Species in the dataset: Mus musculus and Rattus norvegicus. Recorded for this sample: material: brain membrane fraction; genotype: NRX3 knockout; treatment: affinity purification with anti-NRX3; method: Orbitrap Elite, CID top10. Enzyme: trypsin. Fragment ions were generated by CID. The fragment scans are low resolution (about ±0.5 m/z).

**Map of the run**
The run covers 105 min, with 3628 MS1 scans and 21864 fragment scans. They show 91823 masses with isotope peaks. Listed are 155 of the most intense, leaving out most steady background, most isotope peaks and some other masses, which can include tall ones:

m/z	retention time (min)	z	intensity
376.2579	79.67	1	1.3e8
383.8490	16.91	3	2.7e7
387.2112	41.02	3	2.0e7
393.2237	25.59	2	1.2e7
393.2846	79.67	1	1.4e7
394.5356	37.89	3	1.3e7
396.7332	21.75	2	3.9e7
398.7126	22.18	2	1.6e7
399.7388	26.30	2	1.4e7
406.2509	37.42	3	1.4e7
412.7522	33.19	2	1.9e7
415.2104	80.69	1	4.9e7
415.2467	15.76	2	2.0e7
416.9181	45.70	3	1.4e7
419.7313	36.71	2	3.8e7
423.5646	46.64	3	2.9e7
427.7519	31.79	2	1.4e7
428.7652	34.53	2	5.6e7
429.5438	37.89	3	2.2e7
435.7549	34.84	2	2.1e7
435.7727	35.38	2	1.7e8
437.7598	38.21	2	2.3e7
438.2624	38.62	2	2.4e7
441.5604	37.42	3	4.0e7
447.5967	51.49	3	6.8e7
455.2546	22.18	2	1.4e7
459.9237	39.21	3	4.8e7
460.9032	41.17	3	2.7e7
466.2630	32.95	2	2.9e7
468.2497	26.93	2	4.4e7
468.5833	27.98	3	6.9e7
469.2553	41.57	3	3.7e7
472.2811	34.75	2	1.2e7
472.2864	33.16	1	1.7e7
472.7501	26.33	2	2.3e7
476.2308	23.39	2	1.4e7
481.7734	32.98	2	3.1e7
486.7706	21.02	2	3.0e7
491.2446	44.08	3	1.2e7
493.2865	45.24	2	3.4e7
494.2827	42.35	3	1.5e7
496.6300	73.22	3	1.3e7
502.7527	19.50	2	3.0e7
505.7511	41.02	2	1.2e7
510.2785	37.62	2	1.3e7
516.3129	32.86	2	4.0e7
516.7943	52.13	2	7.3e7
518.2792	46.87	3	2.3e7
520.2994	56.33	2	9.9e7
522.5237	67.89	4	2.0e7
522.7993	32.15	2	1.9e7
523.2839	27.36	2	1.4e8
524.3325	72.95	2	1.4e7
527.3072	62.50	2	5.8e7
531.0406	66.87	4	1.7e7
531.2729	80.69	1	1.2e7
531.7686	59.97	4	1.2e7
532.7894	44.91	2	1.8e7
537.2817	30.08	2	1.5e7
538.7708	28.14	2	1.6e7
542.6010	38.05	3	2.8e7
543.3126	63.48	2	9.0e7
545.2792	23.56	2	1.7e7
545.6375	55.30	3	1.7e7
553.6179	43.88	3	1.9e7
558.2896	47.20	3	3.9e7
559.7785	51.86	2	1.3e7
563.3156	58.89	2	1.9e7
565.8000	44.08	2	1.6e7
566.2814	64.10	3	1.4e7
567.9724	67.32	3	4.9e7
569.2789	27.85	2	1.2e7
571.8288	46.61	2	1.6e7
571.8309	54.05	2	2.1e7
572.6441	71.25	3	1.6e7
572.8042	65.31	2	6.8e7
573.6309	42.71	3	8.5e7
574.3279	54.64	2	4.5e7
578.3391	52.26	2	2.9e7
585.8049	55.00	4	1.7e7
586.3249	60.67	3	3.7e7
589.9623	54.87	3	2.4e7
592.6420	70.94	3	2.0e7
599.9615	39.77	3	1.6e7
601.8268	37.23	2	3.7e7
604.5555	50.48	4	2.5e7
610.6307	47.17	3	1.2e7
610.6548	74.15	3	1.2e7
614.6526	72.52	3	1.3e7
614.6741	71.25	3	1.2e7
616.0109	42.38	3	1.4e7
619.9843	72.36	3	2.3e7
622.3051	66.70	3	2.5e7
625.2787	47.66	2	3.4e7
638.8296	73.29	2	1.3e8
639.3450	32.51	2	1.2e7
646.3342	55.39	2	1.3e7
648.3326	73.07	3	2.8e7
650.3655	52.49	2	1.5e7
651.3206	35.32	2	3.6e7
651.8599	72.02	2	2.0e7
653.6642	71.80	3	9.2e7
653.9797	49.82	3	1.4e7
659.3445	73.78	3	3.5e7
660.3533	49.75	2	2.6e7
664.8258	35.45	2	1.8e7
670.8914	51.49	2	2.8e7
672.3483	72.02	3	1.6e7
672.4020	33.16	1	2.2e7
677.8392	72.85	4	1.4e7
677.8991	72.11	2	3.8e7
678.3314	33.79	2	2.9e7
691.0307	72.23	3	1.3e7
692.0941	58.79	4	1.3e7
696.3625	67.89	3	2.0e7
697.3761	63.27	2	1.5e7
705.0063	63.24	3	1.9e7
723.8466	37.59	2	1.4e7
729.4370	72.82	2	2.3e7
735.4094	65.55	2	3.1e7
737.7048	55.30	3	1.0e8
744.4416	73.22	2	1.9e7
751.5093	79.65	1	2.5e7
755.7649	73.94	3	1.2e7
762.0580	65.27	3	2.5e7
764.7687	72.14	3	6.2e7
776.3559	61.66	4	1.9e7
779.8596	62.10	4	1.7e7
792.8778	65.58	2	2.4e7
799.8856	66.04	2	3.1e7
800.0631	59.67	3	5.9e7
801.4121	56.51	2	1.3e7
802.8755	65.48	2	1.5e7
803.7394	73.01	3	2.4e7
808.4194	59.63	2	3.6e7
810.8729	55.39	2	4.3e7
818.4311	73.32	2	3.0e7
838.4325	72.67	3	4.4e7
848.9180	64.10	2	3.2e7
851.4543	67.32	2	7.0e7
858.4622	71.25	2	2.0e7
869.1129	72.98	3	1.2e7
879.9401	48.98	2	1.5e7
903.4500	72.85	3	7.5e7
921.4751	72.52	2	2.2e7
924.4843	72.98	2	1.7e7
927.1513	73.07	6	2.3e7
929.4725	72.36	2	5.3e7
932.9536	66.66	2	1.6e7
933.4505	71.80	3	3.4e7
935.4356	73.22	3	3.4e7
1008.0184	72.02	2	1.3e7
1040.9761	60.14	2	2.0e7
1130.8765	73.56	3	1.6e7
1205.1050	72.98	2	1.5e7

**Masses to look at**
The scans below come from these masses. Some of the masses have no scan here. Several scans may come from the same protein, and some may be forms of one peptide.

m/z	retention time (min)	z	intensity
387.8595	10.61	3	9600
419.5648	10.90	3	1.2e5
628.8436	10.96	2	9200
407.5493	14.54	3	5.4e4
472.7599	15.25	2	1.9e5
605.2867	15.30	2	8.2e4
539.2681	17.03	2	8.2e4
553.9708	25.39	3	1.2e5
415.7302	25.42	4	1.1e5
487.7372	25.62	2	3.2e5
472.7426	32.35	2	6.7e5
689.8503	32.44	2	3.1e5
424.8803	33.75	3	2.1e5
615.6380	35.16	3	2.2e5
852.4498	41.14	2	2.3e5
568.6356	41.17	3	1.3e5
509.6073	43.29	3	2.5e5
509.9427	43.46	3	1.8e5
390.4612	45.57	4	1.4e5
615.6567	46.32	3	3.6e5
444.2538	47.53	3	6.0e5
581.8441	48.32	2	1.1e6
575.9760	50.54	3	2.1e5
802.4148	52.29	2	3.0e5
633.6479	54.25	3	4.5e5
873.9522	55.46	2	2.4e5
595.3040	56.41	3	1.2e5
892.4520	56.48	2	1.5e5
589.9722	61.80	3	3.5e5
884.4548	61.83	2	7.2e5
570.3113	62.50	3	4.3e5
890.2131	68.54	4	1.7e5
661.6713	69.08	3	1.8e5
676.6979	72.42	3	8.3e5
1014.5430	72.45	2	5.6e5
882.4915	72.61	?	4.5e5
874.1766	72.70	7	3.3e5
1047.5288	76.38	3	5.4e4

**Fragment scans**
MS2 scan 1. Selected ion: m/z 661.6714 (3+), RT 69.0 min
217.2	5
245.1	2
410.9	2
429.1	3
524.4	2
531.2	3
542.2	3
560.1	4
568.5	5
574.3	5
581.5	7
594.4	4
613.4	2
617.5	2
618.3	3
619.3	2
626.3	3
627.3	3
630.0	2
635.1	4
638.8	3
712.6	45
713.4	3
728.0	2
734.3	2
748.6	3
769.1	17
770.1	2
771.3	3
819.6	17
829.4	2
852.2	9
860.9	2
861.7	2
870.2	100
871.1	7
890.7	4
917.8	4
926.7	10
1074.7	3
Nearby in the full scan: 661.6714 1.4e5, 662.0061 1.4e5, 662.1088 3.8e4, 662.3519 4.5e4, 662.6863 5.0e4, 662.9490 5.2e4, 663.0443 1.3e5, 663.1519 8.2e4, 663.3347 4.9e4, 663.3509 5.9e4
Peak identities: {"y(14)^2": 870.2, "y(11)^2": 712.6, "y(12)^2": 769.1, "y(13)^2": 819.6, "y(15)^2": 926.7, "y(9)^2": 581.5, "a(2)": 217.2, "y(10)^2": 638.8, "b(4)-18": 429.1, "b(2)": 245.1}
First choice: MITTLFDTMRIEELNR, probability 99%
Protein: Glutamate receptor ionotropic, delta-2 (Grid2, Q61625, Mus musculus)

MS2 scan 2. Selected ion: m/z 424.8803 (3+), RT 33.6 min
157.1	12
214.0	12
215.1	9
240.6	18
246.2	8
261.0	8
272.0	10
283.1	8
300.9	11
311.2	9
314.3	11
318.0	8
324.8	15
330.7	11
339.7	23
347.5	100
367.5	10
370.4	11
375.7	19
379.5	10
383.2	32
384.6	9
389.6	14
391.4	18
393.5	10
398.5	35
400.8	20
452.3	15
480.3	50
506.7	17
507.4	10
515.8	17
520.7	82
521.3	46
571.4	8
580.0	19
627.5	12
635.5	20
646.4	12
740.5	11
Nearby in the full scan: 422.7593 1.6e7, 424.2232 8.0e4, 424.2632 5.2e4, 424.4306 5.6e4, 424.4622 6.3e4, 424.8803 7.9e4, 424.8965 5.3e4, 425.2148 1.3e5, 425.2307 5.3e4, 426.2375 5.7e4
Peak identities: {"y(8)^2": 520.7, "y(4)": 480.3, "y(3)": 383.2, "y(7)^2": 452.3, "b(5)": 646.4, "y(5)": 627.5, "y(5)^2": 314.3, "b(3)": 370.4, "y(6)": 740.5, "y(2)": 246.2}
First choice: TMHYIFPHAR, probability 99%
Protein: Protein piccolo (Pclo, Q9QYX7, Mus musculus)

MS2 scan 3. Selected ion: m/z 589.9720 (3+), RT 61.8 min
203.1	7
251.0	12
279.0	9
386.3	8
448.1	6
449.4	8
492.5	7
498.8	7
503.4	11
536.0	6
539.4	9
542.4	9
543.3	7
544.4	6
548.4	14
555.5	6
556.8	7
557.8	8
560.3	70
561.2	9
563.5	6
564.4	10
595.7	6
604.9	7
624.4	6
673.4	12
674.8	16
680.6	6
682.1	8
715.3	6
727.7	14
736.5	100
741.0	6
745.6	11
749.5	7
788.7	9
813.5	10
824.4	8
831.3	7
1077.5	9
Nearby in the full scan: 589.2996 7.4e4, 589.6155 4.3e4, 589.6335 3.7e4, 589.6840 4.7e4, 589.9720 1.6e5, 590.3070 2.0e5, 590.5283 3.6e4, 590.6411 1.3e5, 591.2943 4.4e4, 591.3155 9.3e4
Peak identities: {"y(16)-18^2": 736.5, "y(5)": 560.3, "b(12)^2": 548.4, "y(6)": 673.4, "y(16)^2": 745.6, "y(4)": 503.4, "y(12)-18^2": 564.4, "y(8)-18": 813.5, "y(5)+i": 561.2, "b(12)-18^2": 539.4, "b(2)": 279.0, "b(12)-18": 1077.5, "b(17)-18^2": 788.7, "b(9)": 824.4, "b(13)^2": 604.9, "b(14)-18^2": 624.4, "b(16)^2": 741.0, "y(11)-18^2": 536.0}
First choice: FMGSSLGSGLGTLGNTIR, probability 90%
Protein: Protein piccolo (Pclo, Q9QYX7, Mus musculus)

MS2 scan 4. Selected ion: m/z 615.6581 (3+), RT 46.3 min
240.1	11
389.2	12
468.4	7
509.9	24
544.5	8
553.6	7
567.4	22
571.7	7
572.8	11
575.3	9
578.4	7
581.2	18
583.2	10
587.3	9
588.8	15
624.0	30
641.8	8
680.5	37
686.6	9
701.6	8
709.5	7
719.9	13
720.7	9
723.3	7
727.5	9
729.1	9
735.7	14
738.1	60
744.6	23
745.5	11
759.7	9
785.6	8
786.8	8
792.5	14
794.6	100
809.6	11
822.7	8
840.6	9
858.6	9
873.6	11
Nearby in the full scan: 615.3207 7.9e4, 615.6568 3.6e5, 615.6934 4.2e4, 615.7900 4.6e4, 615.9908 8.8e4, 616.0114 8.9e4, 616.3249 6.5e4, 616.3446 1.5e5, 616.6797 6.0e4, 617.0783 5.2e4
Peak identities: {"y(12)^2": 744.6, "y(7)": 873.6, "y(14)^3": 572.8, "b(6)": 727.5, "y(6)": 759.7, "b(7)": 840.6, "y(4)": 544.5, "b(6)-18": 709.5}
First choice: EKVPC(cam)ILMNNTQQLR as its M+1 isotope, probability 65%
Protein: Protein unc-13 homolog A (Unc13a, Q4KUS2, Mus musculus), if the peptide is right

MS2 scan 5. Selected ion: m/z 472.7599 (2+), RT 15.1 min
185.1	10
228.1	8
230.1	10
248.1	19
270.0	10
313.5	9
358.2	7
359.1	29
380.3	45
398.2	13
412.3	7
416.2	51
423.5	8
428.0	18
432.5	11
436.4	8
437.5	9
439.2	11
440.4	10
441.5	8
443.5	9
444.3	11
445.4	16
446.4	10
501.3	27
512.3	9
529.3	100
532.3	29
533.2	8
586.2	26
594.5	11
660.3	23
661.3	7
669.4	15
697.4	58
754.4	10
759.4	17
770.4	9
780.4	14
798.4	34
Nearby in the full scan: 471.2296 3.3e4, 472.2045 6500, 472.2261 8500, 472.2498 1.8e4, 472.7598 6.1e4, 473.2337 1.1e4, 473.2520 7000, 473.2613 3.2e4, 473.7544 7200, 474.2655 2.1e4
Peak identities: {"y(5) or b(5)": 529.3, "b(7)": 697.4, "y(4)": 416.2, "b(8)": 798.4, "b(3)": 359.1, "a(5)": 501.3, "y(6)": 586.2, "y(2)": 248.1, "a(7)": 669.4, "b(8)-18": 780.4, "y(4)-18 or b(4)-18": 398.2, "y(2)-18": 230.1, "y(8)-18 or a(8)": 770.4}
First choice: RSN(deam)GLPATK, probability 90%
Protein: Protein piccolo (Pclo, Q9QYX7, Mus musculus)

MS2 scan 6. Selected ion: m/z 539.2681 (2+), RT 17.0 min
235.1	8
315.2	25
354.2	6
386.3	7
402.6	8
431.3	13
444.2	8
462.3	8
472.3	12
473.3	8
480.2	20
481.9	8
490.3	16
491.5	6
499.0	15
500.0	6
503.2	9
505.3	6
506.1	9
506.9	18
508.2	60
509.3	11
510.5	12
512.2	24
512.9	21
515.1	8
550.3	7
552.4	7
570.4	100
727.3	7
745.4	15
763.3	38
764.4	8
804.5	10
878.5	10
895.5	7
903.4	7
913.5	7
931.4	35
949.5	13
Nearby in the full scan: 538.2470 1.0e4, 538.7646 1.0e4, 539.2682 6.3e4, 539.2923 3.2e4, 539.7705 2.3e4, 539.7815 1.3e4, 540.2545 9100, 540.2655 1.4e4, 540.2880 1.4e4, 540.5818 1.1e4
Peak identities: {"y(6)": 570.4, "b(5)": 508.2, "b(8)": 763.3, "b(10)": 931.4, "y(3)": 315.2, "a(5)": 480.2, "b(5)-18": 490.3, "b(8)-18": 745.4, "y(9)^2": 431.3, "b(5)+i": 509.3, "y(8)": 804.5, "y(10)^2": 481.9, "b(8)+i": 764.4, "y(5)": 473.3, "y(4)": 386.3, "y(6)-18": 552.4, "b(10)-18": 913.5, "a(10)": 903.4, "b(5)-18+i": 491.5}
First choice: (fo)-STGPHPSAPAK, probability 80%; or S(fo)TGPHPSAPAK, probability 5%
Localization is not certain.
Protein: Protein piccolo (Pclo, Q9QYX7, Mus musculus)

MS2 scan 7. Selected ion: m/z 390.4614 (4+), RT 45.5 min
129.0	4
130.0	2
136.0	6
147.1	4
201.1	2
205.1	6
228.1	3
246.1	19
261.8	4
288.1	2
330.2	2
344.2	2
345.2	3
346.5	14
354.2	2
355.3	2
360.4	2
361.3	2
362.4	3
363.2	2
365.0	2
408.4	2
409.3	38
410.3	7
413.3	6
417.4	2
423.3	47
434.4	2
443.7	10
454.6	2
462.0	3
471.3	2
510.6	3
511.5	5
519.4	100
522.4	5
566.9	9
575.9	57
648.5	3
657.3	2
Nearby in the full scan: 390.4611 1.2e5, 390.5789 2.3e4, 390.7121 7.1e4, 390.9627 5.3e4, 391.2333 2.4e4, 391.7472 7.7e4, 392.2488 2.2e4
Peak identities: {"b(9)^2": 519.4, "b(10)^2": 575.9, "y(3)": 409.3, "y(2)": 246.1, "b(9)^3": 346.5, "b(10)-18^2": 566.9, "y(3)+i": 410.3, "Imm-Y": 136.0, "b(7)^2": 413.3, "y(4)": 522.4, "y(1)": 147.1, "b(11)^2": 657.3}
First choice: FKSPDHLPDLYVK, probability 99%
Protein: Protein piccolo (Pclo, Q9QYX7, Mus musculus)

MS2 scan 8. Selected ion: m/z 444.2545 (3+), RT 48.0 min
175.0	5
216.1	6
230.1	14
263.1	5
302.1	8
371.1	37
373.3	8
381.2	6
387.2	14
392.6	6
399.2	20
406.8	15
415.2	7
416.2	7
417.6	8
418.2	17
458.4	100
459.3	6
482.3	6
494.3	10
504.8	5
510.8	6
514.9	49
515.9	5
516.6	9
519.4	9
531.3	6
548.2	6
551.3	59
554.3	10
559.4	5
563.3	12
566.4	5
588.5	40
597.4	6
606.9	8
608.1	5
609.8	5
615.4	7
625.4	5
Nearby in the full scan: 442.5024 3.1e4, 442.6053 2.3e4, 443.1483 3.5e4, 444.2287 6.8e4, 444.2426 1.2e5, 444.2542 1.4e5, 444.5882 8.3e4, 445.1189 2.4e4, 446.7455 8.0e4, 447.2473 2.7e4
Peak identities: {"y(9)^2": 551.3, "y(3)": 418.2, "b(2)": 230.1, "y(8)^2": 494.3, "y(10)^2": 615.4, "y(6)^2": 381.2, "y(4)": 531.3, "y(1)": 175.0}
First choice: TQNIIMVLKDR, probability 99%
Protein: Protein unc-13 homolog A (Unc13a, Q4KUS2, Mus musculus)

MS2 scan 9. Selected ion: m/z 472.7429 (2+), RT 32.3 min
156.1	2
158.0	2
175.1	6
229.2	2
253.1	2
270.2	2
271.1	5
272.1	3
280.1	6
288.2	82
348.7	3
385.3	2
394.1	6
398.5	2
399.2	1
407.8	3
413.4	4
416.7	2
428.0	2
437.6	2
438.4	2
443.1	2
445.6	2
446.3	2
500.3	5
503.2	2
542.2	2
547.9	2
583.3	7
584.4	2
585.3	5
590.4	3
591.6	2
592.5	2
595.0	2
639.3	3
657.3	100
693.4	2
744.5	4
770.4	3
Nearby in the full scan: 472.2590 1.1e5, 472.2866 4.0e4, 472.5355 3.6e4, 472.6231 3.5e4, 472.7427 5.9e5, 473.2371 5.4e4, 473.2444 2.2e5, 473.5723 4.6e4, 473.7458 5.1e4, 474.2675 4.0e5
Peak identities: {"y(7) or b(8)": 657.3, "y(2) or b(3)": 288.2, "y(1)": 175.1, "y(8)": 744.5, "b(9)": 770.4, "y(6)-18": 542.2}
First choice: EASPGASGLR, probability 90%
Protein: Uncharacterized protein (Gm9993, Q8BQM5, Mus musculus)

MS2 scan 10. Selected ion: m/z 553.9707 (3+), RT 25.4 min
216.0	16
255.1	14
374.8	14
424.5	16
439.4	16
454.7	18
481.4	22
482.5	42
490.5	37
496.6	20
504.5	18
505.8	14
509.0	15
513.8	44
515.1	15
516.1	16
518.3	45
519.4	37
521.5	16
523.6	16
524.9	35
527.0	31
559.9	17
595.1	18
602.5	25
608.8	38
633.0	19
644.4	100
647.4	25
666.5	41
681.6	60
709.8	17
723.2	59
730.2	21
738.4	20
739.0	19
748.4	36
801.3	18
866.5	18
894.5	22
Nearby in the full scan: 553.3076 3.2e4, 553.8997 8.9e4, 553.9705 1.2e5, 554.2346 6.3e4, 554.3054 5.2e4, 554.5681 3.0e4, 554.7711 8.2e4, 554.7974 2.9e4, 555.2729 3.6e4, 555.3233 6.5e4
Peak identities: {"y(13)^2": 723.2, "y(4)": 518.3, "y(13)^3": 482.5, "y(12)^2": 666.5, "y(6)": 748.4, "y(14)^3": 524.9, "y(5)": 647.4, "y(11)^2": 602.5, "b(9)-18": 894.5, "y(9)^2": 481.4, "y(7)^2": 424.5, "b(2)": 216.0, "b(4)-18": 439.4, "y(6)^2": 374.8}
First choice: SQLKEIGGVTESQKR, probability 99%
Protein: Protein piccolo (Pclo, Q9QYX7, Mus musculus)

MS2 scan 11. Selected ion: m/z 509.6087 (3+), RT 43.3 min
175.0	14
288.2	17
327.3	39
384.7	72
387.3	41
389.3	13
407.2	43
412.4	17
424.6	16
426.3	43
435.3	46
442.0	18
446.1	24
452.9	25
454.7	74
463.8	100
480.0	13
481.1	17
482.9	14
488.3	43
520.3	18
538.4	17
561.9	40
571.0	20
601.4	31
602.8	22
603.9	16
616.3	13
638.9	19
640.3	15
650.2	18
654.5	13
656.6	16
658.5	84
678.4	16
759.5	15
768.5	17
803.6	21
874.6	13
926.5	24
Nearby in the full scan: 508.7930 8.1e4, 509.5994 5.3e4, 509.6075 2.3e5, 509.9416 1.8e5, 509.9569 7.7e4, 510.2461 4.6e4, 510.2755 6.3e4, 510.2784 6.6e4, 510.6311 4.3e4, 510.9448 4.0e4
Peak identities: {"b(8)^2": 463.8, "y(6)": 658.5, "b(8)-18^2": 454.7, "b(6)^2": 384.7, "b(7)^2": 435.3, "b(7)-18^2": 426.3, "b(3)": 407.2, "y(4)": 488.3, "y(3)": 387.3, "b(10)-18^2": 561.9, "b(5)^2": 327.3, "y(5)": 601.4, "b(8)": 926.5, "b(10)^2": 571.0, "b(4)-18 or b(9)^2": 520.3, "y(2)": 288.2, "b(6)": 768.5, "b(4)": 538.4, "y(7)": 759.5, "y(1)": 175.0, "b(3)-18": 389.3, "y(8)": 874.6}
First choice: RIHMDDTGLTVLR, probability 99%
Protein: Protein unc-13 homolog A (Unc13a, Q4KUS2, Mus musculus)

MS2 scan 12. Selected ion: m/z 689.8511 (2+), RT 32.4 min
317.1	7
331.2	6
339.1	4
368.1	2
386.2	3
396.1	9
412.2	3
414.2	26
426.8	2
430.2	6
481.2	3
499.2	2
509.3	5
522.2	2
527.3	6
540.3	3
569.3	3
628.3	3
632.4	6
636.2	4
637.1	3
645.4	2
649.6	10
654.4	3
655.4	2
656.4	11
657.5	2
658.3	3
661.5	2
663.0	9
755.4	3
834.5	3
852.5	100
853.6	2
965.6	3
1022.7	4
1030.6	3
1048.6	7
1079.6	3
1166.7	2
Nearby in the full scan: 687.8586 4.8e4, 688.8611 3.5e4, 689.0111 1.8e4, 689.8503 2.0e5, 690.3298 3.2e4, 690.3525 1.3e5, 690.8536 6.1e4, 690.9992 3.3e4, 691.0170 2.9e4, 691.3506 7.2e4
Peak identities: {"y(8)": 852.5, "b(5)": 414.2, "y(6)": 656.4, "b(5)-18": 396.1, "b(11)": 1048.6, "b(6)": 527.3, "y(3)": 331.2, "y(13)^2": 632.4, "b(6)-18": 509.3, "y(10)": 1022.7, "b(4)-18": 339.1, "y(8)-18": 834.5, "a(5)": 386.2, "y(11)^2": 540.3, "y(11)": 1079.6, "b(11)-18": 1030.6, "y(9)": 965.6, "y(7)": 755.4, "y(5)": 569.3, "y(8)^2": 426.8, "y(6)+i": 657.5, "y(12)": 1166.7, "a(6)": 499.2, "y(8)+i": 853.6}
First choice: (fo)-SPSGGLPVSTHPSK, probability 70%; or S(fo)PSGGLPVSTHPSK, probability 20%
Localization is not certain.
Protein: Protein piccolo (Pclo, Q9QYX7, Mus musculus)

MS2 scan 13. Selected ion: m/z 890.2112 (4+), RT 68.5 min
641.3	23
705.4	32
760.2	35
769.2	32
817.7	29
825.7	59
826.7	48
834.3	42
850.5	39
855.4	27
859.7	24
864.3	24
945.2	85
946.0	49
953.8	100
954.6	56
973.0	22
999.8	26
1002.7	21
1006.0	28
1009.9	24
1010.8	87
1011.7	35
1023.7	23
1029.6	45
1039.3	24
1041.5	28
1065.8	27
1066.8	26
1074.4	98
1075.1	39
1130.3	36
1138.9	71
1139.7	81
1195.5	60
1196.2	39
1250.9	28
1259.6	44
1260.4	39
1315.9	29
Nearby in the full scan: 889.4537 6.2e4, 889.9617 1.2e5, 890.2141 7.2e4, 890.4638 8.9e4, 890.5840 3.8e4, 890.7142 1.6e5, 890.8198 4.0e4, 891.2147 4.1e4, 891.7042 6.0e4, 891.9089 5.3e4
Peak identities: {"y(16)^2": 1010.8, "y(18)^2 or b(19)^2": 1138.9, "y(19)^2": 1195.5, "y(25)^3": 1029.6, "y(20)^2": 1259.6, "b(19)-18^2 or y(18)-18^2": 1130.3, "b(14)-18^2": 817.7, "y(21)^2": 1315.9, "y(24)^3": 1006.0, "y(8)": 1039.3, "y(10)^2 or b(11)^2": 641.3}
First choice: QETLAQQQLQLEQIQQLQQQ(deam)LHQQLEEQK, probability 25%; or QETLAQQQLQLEQIQQLQQ(deam)QLHQQLEEQK, probability 20%; or QETLAQQQLQLEQIQQLQQQLHQQLEEQ(deam)K, probability 10%; or QETLAQQQLQLEQIQQLQQQLHQQ(deam)LEEQK, probability 10%
Localization is not certain.
Protein: Protein piccolo (Pclo, Q9QYX7, Mus musculus), if the peptide is right

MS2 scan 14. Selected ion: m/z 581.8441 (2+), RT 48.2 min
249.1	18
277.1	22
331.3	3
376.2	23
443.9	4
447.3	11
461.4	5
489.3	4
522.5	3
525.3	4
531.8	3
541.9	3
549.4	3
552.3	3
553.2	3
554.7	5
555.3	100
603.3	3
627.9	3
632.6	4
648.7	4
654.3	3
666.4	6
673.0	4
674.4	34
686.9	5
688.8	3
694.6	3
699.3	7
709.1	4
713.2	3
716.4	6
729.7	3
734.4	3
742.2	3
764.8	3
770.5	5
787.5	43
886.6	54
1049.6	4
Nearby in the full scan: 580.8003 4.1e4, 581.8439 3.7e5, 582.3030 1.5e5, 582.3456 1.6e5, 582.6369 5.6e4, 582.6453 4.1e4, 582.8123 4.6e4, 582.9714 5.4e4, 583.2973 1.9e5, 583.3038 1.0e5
Peak identities: {"y(8)": 886.6, "y(7)": 787.5, "y(6)": 674.4, "y(3) or b(3)": 376.2, "b(2)": 277.1, "a(2)": 249.1, "y(4)": 447.3, "b(6)": 716.4, "a(4)": 461.4, "b(4)": 489.3, "y(9)": 1049.6, "y(8)^2": 443.9, "y(9)^2": 525.3, "b(5)": 603.3}
First choice: IYVINIATQK, probability 99%
Protein: Protein piccolo (Pclo, Q9QYX7, Mus musculus)

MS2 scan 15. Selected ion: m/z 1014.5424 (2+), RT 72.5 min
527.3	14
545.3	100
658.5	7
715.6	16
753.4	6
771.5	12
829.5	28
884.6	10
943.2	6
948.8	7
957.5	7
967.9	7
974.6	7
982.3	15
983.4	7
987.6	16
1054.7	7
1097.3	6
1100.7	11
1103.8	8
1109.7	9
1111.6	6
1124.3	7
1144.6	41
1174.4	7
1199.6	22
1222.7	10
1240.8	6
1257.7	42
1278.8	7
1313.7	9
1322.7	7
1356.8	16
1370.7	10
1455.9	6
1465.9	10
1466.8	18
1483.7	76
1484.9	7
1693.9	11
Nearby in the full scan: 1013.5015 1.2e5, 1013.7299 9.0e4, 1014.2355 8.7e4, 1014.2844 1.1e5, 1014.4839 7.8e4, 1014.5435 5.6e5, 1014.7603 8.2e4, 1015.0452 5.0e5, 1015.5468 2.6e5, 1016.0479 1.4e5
Peak identities: {"y(5)": 545.3, "b(13)": 1483.7, "y(11)": 1257.7, "y(10)": 1144.6, "y(8)": 829.5, "b(10)": 1199.6, "y(13)-18 or b(13)-17": 1466.8, "y(12)": 1356.8, "y(7)": 715.6, "y(5)-18 or b(5)-17": 527.3, "b(7)": 771.5, "b(15)": 1693.9, "b(12)": 1370.7, "b(8)": 884.6, "b(13)-18": 1465.9, "b(11)": 1313.7, "y(6)": 658.5, "y(11)-17": 1240.8, "b(7)-18": 753.4, "a(13)": 1455.9}
First choice: LIEGMQVLEWNGIPLTSK, probability 99%
Protein: Protein piccolo (Pclo, Q9QYX7, Mus musculus)

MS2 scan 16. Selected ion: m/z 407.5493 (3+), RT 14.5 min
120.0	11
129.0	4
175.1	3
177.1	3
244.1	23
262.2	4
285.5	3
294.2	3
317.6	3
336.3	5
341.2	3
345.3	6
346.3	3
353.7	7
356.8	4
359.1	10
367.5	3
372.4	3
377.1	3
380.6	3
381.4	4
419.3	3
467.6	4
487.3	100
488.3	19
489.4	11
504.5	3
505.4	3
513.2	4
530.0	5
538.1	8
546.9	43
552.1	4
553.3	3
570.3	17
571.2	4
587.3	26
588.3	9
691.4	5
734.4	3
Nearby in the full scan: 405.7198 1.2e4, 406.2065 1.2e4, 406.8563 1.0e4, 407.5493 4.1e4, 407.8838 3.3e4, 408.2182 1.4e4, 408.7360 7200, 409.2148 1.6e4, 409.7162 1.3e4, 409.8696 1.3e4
Peak identities: {"y(4)": 487.3, "y(10)^2": 546.9, "b(6)": 587.3, "b(2)": 244.1, "y(4)+i": 488.3, "b(6)-17": 570.3, "Imm-F": 120.0, "b(6)+i": 588.3, "y(6)": 691.4, "b(6)-17+i": 571.2, "b(5)-17": 513.2, "b(7)": 734.4, "b(6)^2": 294.2}
First choice: KDSAQGFPSRK, probability 99%
Protein: Protein piccolo (Pclo, Q9QYX7, Mus musculus)

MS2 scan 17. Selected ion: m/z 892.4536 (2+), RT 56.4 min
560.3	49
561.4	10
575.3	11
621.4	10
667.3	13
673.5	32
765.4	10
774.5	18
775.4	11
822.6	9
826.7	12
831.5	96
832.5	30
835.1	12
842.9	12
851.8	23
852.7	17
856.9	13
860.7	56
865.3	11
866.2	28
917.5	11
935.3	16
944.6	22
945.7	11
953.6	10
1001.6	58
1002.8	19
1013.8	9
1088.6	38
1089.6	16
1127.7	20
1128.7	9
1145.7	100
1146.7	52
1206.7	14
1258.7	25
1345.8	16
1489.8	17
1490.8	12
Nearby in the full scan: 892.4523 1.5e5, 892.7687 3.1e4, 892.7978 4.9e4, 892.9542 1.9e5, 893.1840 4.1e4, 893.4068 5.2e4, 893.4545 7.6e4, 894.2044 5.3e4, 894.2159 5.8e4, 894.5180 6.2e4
Peak identities: {"y(12)": 1145.7, "y(8)": 831.5, "y(10)": 1001.6, "y(12)+i": 1146.7, "y(5)": 560.3, "y(11)": 1088.6, "y(6)": 673.5, "y(8)+i": 832.5, "y(13)": 1258.7, "y(9)": 944.6, "y(12)-18": 1127.7, "y(10)+i": 1002.8, "y(7)": 774.5, "y(16)": 1489.8, "y(14)": 1345.8, "y(11)+i": 1089.6, "b(13)-18": 1206.7, "y(16)+i": 1490.8, "y(9)+i": 945.7, "y(7)+i": 775.4, "b(10)": 953.6, "y(5)+i": 561.4, "b(8)-18": 765.4, "b(6)-18": 621.4}
First choice: FM(ox)GSSLGSGLGTLGNTIR, probability 99%
Protein: Protein piccolo (Pclo, Q9QYX7, Mus musculus)

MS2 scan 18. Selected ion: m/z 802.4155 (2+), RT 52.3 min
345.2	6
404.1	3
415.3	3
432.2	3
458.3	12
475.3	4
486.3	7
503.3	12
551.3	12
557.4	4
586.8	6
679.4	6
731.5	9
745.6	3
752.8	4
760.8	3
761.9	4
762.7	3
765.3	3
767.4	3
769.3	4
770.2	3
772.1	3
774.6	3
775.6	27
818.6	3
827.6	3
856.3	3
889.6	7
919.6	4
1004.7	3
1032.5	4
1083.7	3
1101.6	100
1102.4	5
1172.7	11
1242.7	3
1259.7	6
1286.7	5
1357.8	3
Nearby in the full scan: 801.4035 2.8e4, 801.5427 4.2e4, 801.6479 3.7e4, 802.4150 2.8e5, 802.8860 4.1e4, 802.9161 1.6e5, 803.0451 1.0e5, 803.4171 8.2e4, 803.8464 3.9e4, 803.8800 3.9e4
Peak identities: {"y(10)": 1101.6, "b(5)": 503.3, "y(4)": 458.3, "y(10)^2": 551.3, "y(11)": 1172.7, "y(6)": 731.5, "b(5)-17": 486.3, "y(8)": 889.6, "y(13)^2": 679.4, "y(11)^2": 586.8, "y(3)": 345.2, "b(12)": 1259.7, "y(12)": 1286.7, "a(5)": 475.3, "y(5)": 557.4, "y(9)": 1004.7, "b(12)-17": 1242.7, "y(10)-18": 1083.7, "b(4)-17": 415.3, "b(4)": 432.2, "y(13)": 1357.8}
First choice: VFANAPDSAC(pam)VIGLR, probability 70%
Protein: ATP-dependent 6-phosphofructokinase, liver type (Pfkl, P12382, Mus musculus), if the peptide is right

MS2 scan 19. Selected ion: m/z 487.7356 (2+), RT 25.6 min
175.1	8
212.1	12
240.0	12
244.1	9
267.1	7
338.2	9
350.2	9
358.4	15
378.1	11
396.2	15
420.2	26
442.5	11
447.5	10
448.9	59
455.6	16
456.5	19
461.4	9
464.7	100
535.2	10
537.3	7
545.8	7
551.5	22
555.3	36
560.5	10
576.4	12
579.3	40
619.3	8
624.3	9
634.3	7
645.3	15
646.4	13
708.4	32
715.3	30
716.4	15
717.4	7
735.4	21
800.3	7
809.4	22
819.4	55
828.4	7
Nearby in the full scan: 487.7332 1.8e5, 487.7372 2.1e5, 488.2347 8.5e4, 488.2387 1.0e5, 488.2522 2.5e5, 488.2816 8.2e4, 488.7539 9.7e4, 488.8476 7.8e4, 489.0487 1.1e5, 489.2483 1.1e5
Peak identities: {"y(4)": 579.3, "y(5)": 708.4, "y(6)": 809.4, "b(3)": 396.2, "b(3)-18": 378.1, "y(2)": 338.2, "y(1)": 175.1, "b(5)-18": 619.3, "b(2)": 267.1, "b(6)": 800.3}
First choice: (fo)-HTELQYR, probability 85%
Protein: Protein piccolo (Pclo, Q9QYX7, Mus musculus)

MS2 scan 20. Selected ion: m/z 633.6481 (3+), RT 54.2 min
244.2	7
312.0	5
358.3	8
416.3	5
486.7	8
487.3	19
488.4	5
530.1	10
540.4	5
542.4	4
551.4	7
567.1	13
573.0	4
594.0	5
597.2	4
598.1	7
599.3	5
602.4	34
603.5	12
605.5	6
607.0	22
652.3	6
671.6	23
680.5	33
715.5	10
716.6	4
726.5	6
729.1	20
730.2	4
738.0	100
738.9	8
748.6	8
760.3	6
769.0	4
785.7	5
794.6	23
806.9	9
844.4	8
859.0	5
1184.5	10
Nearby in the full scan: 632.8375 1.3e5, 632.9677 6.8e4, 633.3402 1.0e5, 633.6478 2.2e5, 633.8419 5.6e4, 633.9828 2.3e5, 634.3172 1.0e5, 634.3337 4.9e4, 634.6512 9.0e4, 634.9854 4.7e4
Peak identities: {"y(12)^2": 738.0, "y(5)": 602.4, "y(11)^2": 680.5, "y(13)^2": 794.6, "y(11)-18^2": 671.6, "y(10)-18^2": 607.0, "y(12)-18^2": 729.1, "y(4)": 487.3, "y(14)-18^3": 567.1, "y(5)+i": 603.5, "y(13)^3": 530.1, "y(6)": 715.5, "b(10)": 1184.5, "y(7)": 844.4, "y(6)^2": 358.3, "y(4)^2": 244.2, "y(9)^2": 551.4, "b(6)-17": 652.3, "b(3)": 312.0, "b(5)": 540.4, "y(4)+i": 488.4, "y(3)": 416.3, "y(14)^2": 859.0, "y(9)-18^2": 542.4, "y(6)+i": 716.6, "y(14)^3": 573.0}
First choice: (pyro)-QAELDEEEKEIDAKLR, probability 99%
Protein: Protein piccolo (Pclo, Q9QYX7, Mus musculus)

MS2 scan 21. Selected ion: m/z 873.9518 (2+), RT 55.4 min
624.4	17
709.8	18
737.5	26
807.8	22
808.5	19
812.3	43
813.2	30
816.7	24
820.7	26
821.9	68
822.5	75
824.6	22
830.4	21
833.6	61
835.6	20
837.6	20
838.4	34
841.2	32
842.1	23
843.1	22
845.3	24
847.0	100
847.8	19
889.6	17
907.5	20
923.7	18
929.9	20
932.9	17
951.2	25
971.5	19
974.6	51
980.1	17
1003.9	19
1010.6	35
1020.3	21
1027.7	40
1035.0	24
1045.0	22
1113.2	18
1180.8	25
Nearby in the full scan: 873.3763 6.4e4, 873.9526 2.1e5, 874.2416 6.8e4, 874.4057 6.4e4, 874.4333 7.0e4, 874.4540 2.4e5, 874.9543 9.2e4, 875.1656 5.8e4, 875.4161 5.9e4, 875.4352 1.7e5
Peak identities: {"y(7)": 822.5, "y(9)": 1010.6, "b(8)": 737.5, "y(11)": 1180.8, "b(9)": 824.6, "b(10)-18": 907.5, "y(8)": 923.7, "b(7)": 624.4}
First choice: (pyro)-QVISGVGISTPQYSTAR, probability 90%
Protein: Protein piccolo (Pclo, Q9QYX7, Mus musculus)

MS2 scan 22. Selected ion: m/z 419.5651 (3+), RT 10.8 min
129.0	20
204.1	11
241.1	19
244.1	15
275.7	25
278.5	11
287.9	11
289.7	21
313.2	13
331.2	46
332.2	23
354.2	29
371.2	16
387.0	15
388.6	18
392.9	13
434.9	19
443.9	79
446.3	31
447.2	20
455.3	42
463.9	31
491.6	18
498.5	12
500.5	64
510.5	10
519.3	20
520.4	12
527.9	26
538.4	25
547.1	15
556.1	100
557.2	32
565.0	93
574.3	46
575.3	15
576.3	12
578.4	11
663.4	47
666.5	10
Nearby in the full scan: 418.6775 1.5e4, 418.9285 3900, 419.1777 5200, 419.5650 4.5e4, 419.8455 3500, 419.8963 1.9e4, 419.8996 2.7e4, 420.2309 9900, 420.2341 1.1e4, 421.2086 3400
Peak identities: {"b(10)^2": 556.1, "y(10)^2": 565.0, "y(8)^2": 443.9, "y(9)^2": 500.5, "y(5)": 574.3, "y(3)": 331.2, "y(4)": 446.3, "b(8)^2": 463.9, "b(3)-17": 354.2, "b(2)-17": 241.1, "y(2)": 244.1, "y(5)+i": 575.3, "y(3)-18": 313.2, "b(9)-18^2": 498.5, "y(5)^2": 287.9, "b(5)^2": 278.5}
First choice: KELPSKQDSPK, probability 99%
Protein: Protein piccolo (Pclo, Q9QYX7, Mus musculus)

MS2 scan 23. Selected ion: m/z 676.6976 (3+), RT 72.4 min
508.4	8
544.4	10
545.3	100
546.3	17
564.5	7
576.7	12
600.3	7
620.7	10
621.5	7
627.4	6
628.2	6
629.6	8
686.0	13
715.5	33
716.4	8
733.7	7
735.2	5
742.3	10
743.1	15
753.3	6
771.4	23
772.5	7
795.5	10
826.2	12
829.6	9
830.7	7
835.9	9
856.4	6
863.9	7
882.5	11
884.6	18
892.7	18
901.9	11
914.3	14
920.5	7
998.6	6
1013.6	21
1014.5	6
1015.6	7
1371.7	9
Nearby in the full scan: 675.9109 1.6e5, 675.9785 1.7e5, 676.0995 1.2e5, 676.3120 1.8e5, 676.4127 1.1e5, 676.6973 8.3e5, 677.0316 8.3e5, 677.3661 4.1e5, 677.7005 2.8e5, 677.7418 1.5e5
Same neutral mass as scan 15, in a different charge state and at about the same time. The peaks in common include scan 15's b(7), b(8), y(5), y(7) and y(8).
Peak identities: {"y(5)": 545.3, "y(7)": 715.5, "b(7)": 771.4, "b(9)": 1013.6, "b(8)": 884.6, "y(5)+i": 546.3, "y(13)^2": 743.1, "b(12)^2": 686.0, "y(16)^2": 901.9, "b(13)^2": 742.3, "b(5)": 544.4, "y(8)": 829.6, "y(7)+i": 716.4, "y(9)^2": 508.4, "y(11)^2": 629.6, "b(10)^2": 600.3, "b(7)+i": 772.5, "y(9)": 1015.6, "b(9)+i": 1014.5, "y(9)-17": 998.6, "b(7)-18": 753.3}
First choice: LIEGMQVLEWNGIPLTSK, probability 90%
Protein: Protein piccolo (Pclo, Q9QYX7, Mus musculus)

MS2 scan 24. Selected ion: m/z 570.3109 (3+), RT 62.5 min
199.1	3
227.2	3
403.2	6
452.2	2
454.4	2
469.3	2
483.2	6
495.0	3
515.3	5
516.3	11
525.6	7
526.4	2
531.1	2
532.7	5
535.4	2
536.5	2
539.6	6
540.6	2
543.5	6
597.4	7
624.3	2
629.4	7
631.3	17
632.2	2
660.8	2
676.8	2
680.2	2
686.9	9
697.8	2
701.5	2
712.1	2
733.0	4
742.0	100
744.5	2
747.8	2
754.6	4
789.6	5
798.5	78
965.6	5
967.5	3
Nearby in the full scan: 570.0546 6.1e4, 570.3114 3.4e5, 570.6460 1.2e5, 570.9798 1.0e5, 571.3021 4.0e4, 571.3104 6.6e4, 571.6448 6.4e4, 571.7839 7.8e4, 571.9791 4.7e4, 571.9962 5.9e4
Peak identities: {"y(12)^2": 742.0, "y(13)^2": 798.5, "y(5)": 631.3, "y(4)": 516.3, "b(10)^2": 597.4, "y(10)^2": 629.4, "y(3)": 403.2, "b(8)^2": 483.2, "y(8)^2": 515.3, "b(8)": 965.6, "a(2)": 199.1, "b(2)": 227.2, "b(4)": 452.2, "y(6)": 744.5, "y(5)+i": 632.2}
First choice: ILQD(-h2o)IDRELDLVER, probability 65%
Protein: Protein piccolo (Pclo, Q9QYX7, Mus musculus), if the peptide is right

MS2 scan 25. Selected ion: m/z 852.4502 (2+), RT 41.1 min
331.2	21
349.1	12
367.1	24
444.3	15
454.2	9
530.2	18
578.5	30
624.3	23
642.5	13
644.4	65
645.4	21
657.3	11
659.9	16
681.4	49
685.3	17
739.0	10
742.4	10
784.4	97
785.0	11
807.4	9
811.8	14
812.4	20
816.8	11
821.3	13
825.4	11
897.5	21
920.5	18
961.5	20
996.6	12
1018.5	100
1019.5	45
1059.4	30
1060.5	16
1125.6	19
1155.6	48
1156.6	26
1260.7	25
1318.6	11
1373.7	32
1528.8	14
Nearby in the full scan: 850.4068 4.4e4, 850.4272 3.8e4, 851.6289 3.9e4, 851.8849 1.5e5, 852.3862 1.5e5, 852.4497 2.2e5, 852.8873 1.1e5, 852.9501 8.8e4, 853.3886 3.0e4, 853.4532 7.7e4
Peak identities: {"y(7)": 784.4, "b(13)": 1373.7, "b(12)": 1260.7, "y(3)": 331.2, "y(8)": 897.5, "y(10)": 1125.6, "b(9)": 920.5, "y(4)": 444.3, "y(9)": 996.6, "b(8)": 807.4}
First choice: (pyro)-QQGPGKEVIPQDIPSK, probability 90%
Protein: Protein piccolo (Pclo, Q9QYX7, Mus musculus)

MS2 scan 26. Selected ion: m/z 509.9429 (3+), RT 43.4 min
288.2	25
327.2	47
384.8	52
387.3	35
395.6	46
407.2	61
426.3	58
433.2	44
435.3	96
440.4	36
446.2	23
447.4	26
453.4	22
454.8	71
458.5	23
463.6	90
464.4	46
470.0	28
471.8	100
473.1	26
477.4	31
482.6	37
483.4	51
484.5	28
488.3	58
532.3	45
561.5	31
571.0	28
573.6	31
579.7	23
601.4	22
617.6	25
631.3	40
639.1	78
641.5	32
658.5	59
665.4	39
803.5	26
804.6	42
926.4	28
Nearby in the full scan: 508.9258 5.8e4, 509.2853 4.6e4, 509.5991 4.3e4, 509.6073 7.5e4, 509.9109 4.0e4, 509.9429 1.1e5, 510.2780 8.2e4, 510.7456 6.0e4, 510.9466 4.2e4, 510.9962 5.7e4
Peak identities: {"b(7)^2": 435.3, "b(8)^2": 463.6, "b(3)": 407.2, "y(6)": 658.5, "y(4)": 488.3, "b(6)^2": 384.8, "b(5)^2": 327.2, "y(3)": 387.3, "b(8)": 926.4, "b(10)^2": 571.0, "y(2)": 288.2, "y(5)": 601.4}
First choice: RIHMDDTGLTVLR as its M+1 isotope, probability 99%
Protein: Protein unc-13 homolog A (Unc13a, Q4KUS2, Mus musculus)

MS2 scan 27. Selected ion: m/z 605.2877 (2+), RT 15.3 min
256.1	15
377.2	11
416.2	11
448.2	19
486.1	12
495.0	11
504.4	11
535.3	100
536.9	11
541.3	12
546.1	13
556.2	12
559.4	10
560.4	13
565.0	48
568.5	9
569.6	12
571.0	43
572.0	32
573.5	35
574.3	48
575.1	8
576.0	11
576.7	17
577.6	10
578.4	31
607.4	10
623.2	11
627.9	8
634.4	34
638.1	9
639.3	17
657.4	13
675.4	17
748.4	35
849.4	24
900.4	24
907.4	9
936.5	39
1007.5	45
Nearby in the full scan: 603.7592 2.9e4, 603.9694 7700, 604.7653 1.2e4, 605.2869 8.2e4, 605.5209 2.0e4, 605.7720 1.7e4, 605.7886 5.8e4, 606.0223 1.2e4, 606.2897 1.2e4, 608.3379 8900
Peak identities: {"y(5)": 535.3, "y(10)": 1007.5, "y(9)": 936.5, "y(7)": 748.4, "y(6)": 634.4, "y(8)": 849.4, "y(4)": 448.2, "b(7)": 675.4, "b(3)-18": 256.1, "b(7)-18": 657.4, "y(3)": 377.2, "y(10)^2": 504.4}
First choice: TTASTNVSASDR, probability 99%
Protein: Protein unc-13 homolog A (Unc13a, Q4KUS2, Mus musculus) (or a close relative)

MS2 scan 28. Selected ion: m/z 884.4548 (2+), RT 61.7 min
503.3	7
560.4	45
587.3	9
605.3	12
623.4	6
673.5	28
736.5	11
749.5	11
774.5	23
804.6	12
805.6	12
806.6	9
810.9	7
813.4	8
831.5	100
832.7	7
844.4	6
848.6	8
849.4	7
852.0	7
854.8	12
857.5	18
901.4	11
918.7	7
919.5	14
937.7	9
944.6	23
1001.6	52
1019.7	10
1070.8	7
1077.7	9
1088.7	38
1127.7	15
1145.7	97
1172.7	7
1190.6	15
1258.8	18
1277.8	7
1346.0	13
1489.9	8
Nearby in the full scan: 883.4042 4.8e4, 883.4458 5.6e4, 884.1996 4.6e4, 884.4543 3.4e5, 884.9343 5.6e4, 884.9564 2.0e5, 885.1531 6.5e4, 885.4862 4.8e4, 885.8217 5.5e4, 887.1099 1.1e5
The same neutral mass as scan 3, at another charge and at about the same time. Recurring here: that scan's y(4), y(5) and y(6).
Peak identities: {"y(8)": 831.5, "y(12)": 1145.7, "y(10)": 1001.6, "y(5)": 560.4, "y(11)": 1088.7, "y(6)": 673.5, "y(9)": 944.6, "y(7)": 774.5, "y(13)": 1258.8, "y(12)-18": 1127.7, "b(10)-18": 919.5, "y(14)": 1346.0, "b(6)-18": 605.3, "b(8)-18": 749.5, "y(16)-18^2": 736.5, "b(10)": 937.7, "b(12)-18": 1077.7, "y(16)": 1489.9, "y(8)-18": 813.4, "y(17)^2": 810.9, "y(8)+i": 832.7, "y(4)": 503.3, "y(11)-18": 1070.8, "b(6)": 623.4}
First choice: FMGSSLGSGLGTLGNTIR, probability 99%
Protein: Protein piccolo (Pclo, Q9QYX7, Mus musculus)

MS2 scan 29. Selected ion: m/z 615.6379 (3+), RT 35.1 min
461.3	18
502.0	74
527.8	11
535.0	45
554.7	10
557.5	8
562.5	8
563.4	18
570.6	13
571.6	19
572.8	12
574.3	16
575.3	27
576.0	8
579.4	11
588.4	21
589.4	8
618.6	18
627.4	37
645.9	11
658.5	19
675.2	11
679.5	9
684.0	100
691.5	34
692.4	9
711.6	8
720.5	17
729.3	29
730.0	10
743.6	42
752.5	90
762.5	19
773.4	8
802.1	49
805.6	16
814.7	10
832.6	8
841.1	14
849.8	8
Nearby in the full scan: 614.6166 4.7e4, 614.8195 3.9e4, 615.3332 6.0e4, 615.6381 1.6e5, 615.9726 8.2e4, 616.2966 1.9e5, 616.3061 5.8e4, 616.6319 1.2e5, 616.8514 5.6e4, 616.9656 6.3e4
Peak identities: no ion series assigned
First choice: unidentified

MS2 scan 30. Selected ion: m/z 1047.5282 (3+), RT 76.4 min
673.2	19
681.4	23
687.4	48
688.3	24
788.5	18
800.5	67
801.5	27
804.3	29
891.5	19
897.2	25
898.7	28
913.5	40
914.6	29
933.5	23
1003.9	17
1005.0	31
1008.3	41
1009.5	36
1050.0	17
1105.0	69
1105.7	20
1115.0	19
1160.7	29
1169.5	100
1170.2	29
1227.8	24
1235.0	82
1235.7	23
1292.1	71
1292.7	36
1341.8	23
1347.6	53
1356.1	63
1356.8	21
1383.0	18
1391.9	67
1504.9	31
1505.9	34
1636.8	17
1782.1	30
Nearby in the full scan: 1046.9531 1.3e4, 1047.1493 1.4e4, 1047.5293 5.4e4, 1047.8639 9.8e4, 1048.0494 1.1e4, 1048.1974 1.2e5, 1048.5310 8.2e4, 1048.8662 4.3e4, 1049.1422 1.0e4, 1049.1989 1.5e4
Peak identities: {"y(20)^2": 1169.5, "y(21)^2": 1235.0, "y(22)^2": 1292.1, "y(19)^2": 1105.0, "y(7)": 800.5, "y(23)^2 or b(24)^2": 1356.1, "y(6)": 687.4, "b(17)^2": 1008.3, "y(8)": 913.5, "y(13)+i": 1505.9, "y(17)^2": 1005.0, "y(13)": 1504.9, "y(8)+i": 914.6, "b(7)": 804.3, "y(7)+i": 801.5, "b(21)^2": 1227.8, "y(6)+i": 688.3, "b(8)": 933.5, "y(12)": 1341.8, "b(19)-18^2": 1105.7, "b(19)^2": 1115.0, "b(6)": 673.2, "b(14)": 1636.8}
First choice: DPFAQNMEISNLYIYDTVLLLANAFHK, probability 90%
Protein: Glutamate receptor ionotropic, delta-2 (Grid2, Q61625, Mus musculus)

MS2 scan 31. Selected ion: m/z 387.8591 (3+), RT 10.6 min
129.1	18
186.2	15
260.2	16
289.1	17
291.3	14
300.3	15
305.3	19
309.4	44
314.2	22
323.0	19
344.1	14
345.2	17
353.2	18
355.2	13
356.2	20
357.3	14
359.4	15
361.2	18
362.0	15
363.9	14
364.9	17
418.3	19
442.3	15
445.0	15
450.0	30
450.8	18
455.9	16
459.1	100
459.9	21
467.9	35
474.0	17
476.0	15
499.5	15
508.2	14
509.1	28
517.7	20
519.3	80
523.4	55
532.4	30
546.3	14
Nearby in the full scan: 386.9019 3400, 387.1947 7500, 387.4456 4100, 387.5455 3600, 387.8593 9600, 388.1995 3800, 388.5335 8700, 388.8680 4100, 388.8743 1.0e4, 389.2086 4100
Peak identities: no ion series assigned
First choice: EEEEQEKLK, probability 50%; or QC(cam)RTPC(cam)ALR, probability 5%
Different peptides fit this precursor.
Protein: Caldesmon 1 (Cald1, E9QA15, Mus musculus), if the peptide is right

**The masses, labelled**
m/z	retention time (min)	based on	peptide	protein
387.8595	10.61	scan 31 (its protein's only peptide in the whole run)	EEEEQEKLK (only a guess)	Cald1, if the peptide is right (rests on one peptide)
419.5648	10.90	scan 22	KELPSKQDSPK	Pclo
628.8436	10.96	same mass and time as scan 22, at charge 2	KELPSKQDSPK	Pclo
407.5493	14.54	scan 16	KDSAQGFPSRK	Pclo
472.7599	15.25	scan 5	RSN(deam)GLPATK	Pclo
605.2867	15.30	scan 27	TTASTNVSASDR	Unc13a (or a close relative)
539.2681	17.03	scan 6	(fo)-STGPHPSAPAK (site uncertain)	Pclo
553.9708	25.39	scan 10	SQLKEIGGVTESQKR	Pclo
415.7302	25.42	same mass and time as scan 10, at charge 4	SQLKEIGGVTESQKR	Pclo
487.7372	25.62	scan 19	(fo)-HTELQYR	Pclo
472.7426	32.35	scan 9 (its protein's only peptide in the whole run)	EASPGASGLR	Uncharacterized protein (Q8BQM5) (rests on one peptide)
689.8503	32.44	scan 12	(fo)-SPSGGLPVSTHPSK (site uncertain)	Pclo
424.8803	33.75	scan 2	TMHYIFPHAR	Pclo
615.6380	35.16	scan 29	unknown	-
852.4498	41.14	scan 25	(pyro)-QQGPGKEVIPQDIPSK	Pclo
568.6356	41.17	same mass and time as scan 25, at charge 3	(pyro)-QQGPGKEVIPQDIPSK	Pclo
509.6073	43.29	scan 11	RIHMDDTGLTVLR	Unc13a
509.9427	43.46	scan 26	RIHMDDTGLTVLR as its M+1 isotope	Unc13a
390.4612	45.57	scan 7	FKSPDHLPDLYVK	Pclo
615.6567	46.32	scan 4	EKVPC(cam)ILMNNTQQLR as its M+1 isotope (uncertain)	Unc13a, if the peptide is right
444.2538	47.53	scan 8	TQNIIMVLKDR	Unc13a
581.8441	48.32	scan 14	IYVINIATQK	Pclo
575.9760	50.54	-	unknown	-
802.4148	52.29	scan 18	VFANAPDSAC(pam)VIGLR (uncertain)	Pfkl, if the peptide is right
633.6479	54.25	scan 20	(pyro)-QAELDEEEKEIDAKLR	Pclo
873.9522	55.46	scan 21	(pyro)-QVISGVGISTPQYSTAR	Pclo
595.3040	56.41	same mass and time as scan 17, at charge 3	FM(ox)GSSLGSGLGTLGNTIR	Pclo
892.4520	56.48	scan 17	FM(ox)GSSLGSGLGTLGNTIR	Pclo
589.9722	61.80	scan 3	FMGSSLGSGLGTLGNTIR	Pclo
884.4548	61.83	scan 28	FMGSSLGSGLGTLGNTIR	Pclo
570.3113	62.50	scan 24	ILQD(-h2o)IDRELDLVER (uncertain)	Pclo, if the peptide is right
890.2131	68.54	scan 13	QETLAQQQLQLEQIQQLQQQ(deam)LHQQLEEQK (only a guess)	Pclo, if the peptide is right
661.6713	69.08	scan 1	MITTLFDTMRIEELNR	Grid2
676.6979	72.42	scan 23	LIEGMQVLEWNGIPLTSK	Pclo
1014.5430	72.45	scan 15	LIEGMQVLEWNGIPLTSK	Pclo
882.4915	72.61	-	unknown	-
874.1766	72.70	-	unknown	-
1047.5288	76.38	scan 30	DPFAQNMEISNLYIYDTVLLLANAFHK	Grid2

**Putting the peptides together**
- Scans 1 and 30: 2 peptides of Glutamate receptor ionotropic, delta-2 (Grid2, Q61625, Mus musculus). These scans cover residues 207-222 and 314-340 of its 1007 residues.
- Scans 2, 3, 5, 6, 7, 10, 12, 14, 15, 16, 17, 19, 20, 21, 22, 23, 25 and 28: 15 peptides of Protein piccolo (Pclo, Q9QYX7, Mus musculus). These scans cover residues 219-234, 628-638, 920-930, 1416-1426, 1515-1529, 2306-2319, 2402-2410, 2759-2765, 2980-2996, 3712-3727, 4183-4200, 4415-4424, 4477-4494 and 4966-4988 of its 5068 residues. Scans 13 and 24 may belong here too.
- Scans 8, 11, 26 and 27: 3 peptides of Protein unc-13 homolog A (Unc13a, Q4KUS2, Mus musculus). These scans cover residues 629-639, 920-931 and 1667-1679 of its 1712 residues. 1 of the peptides could also come from a close relative. Scan 4 may belong here too.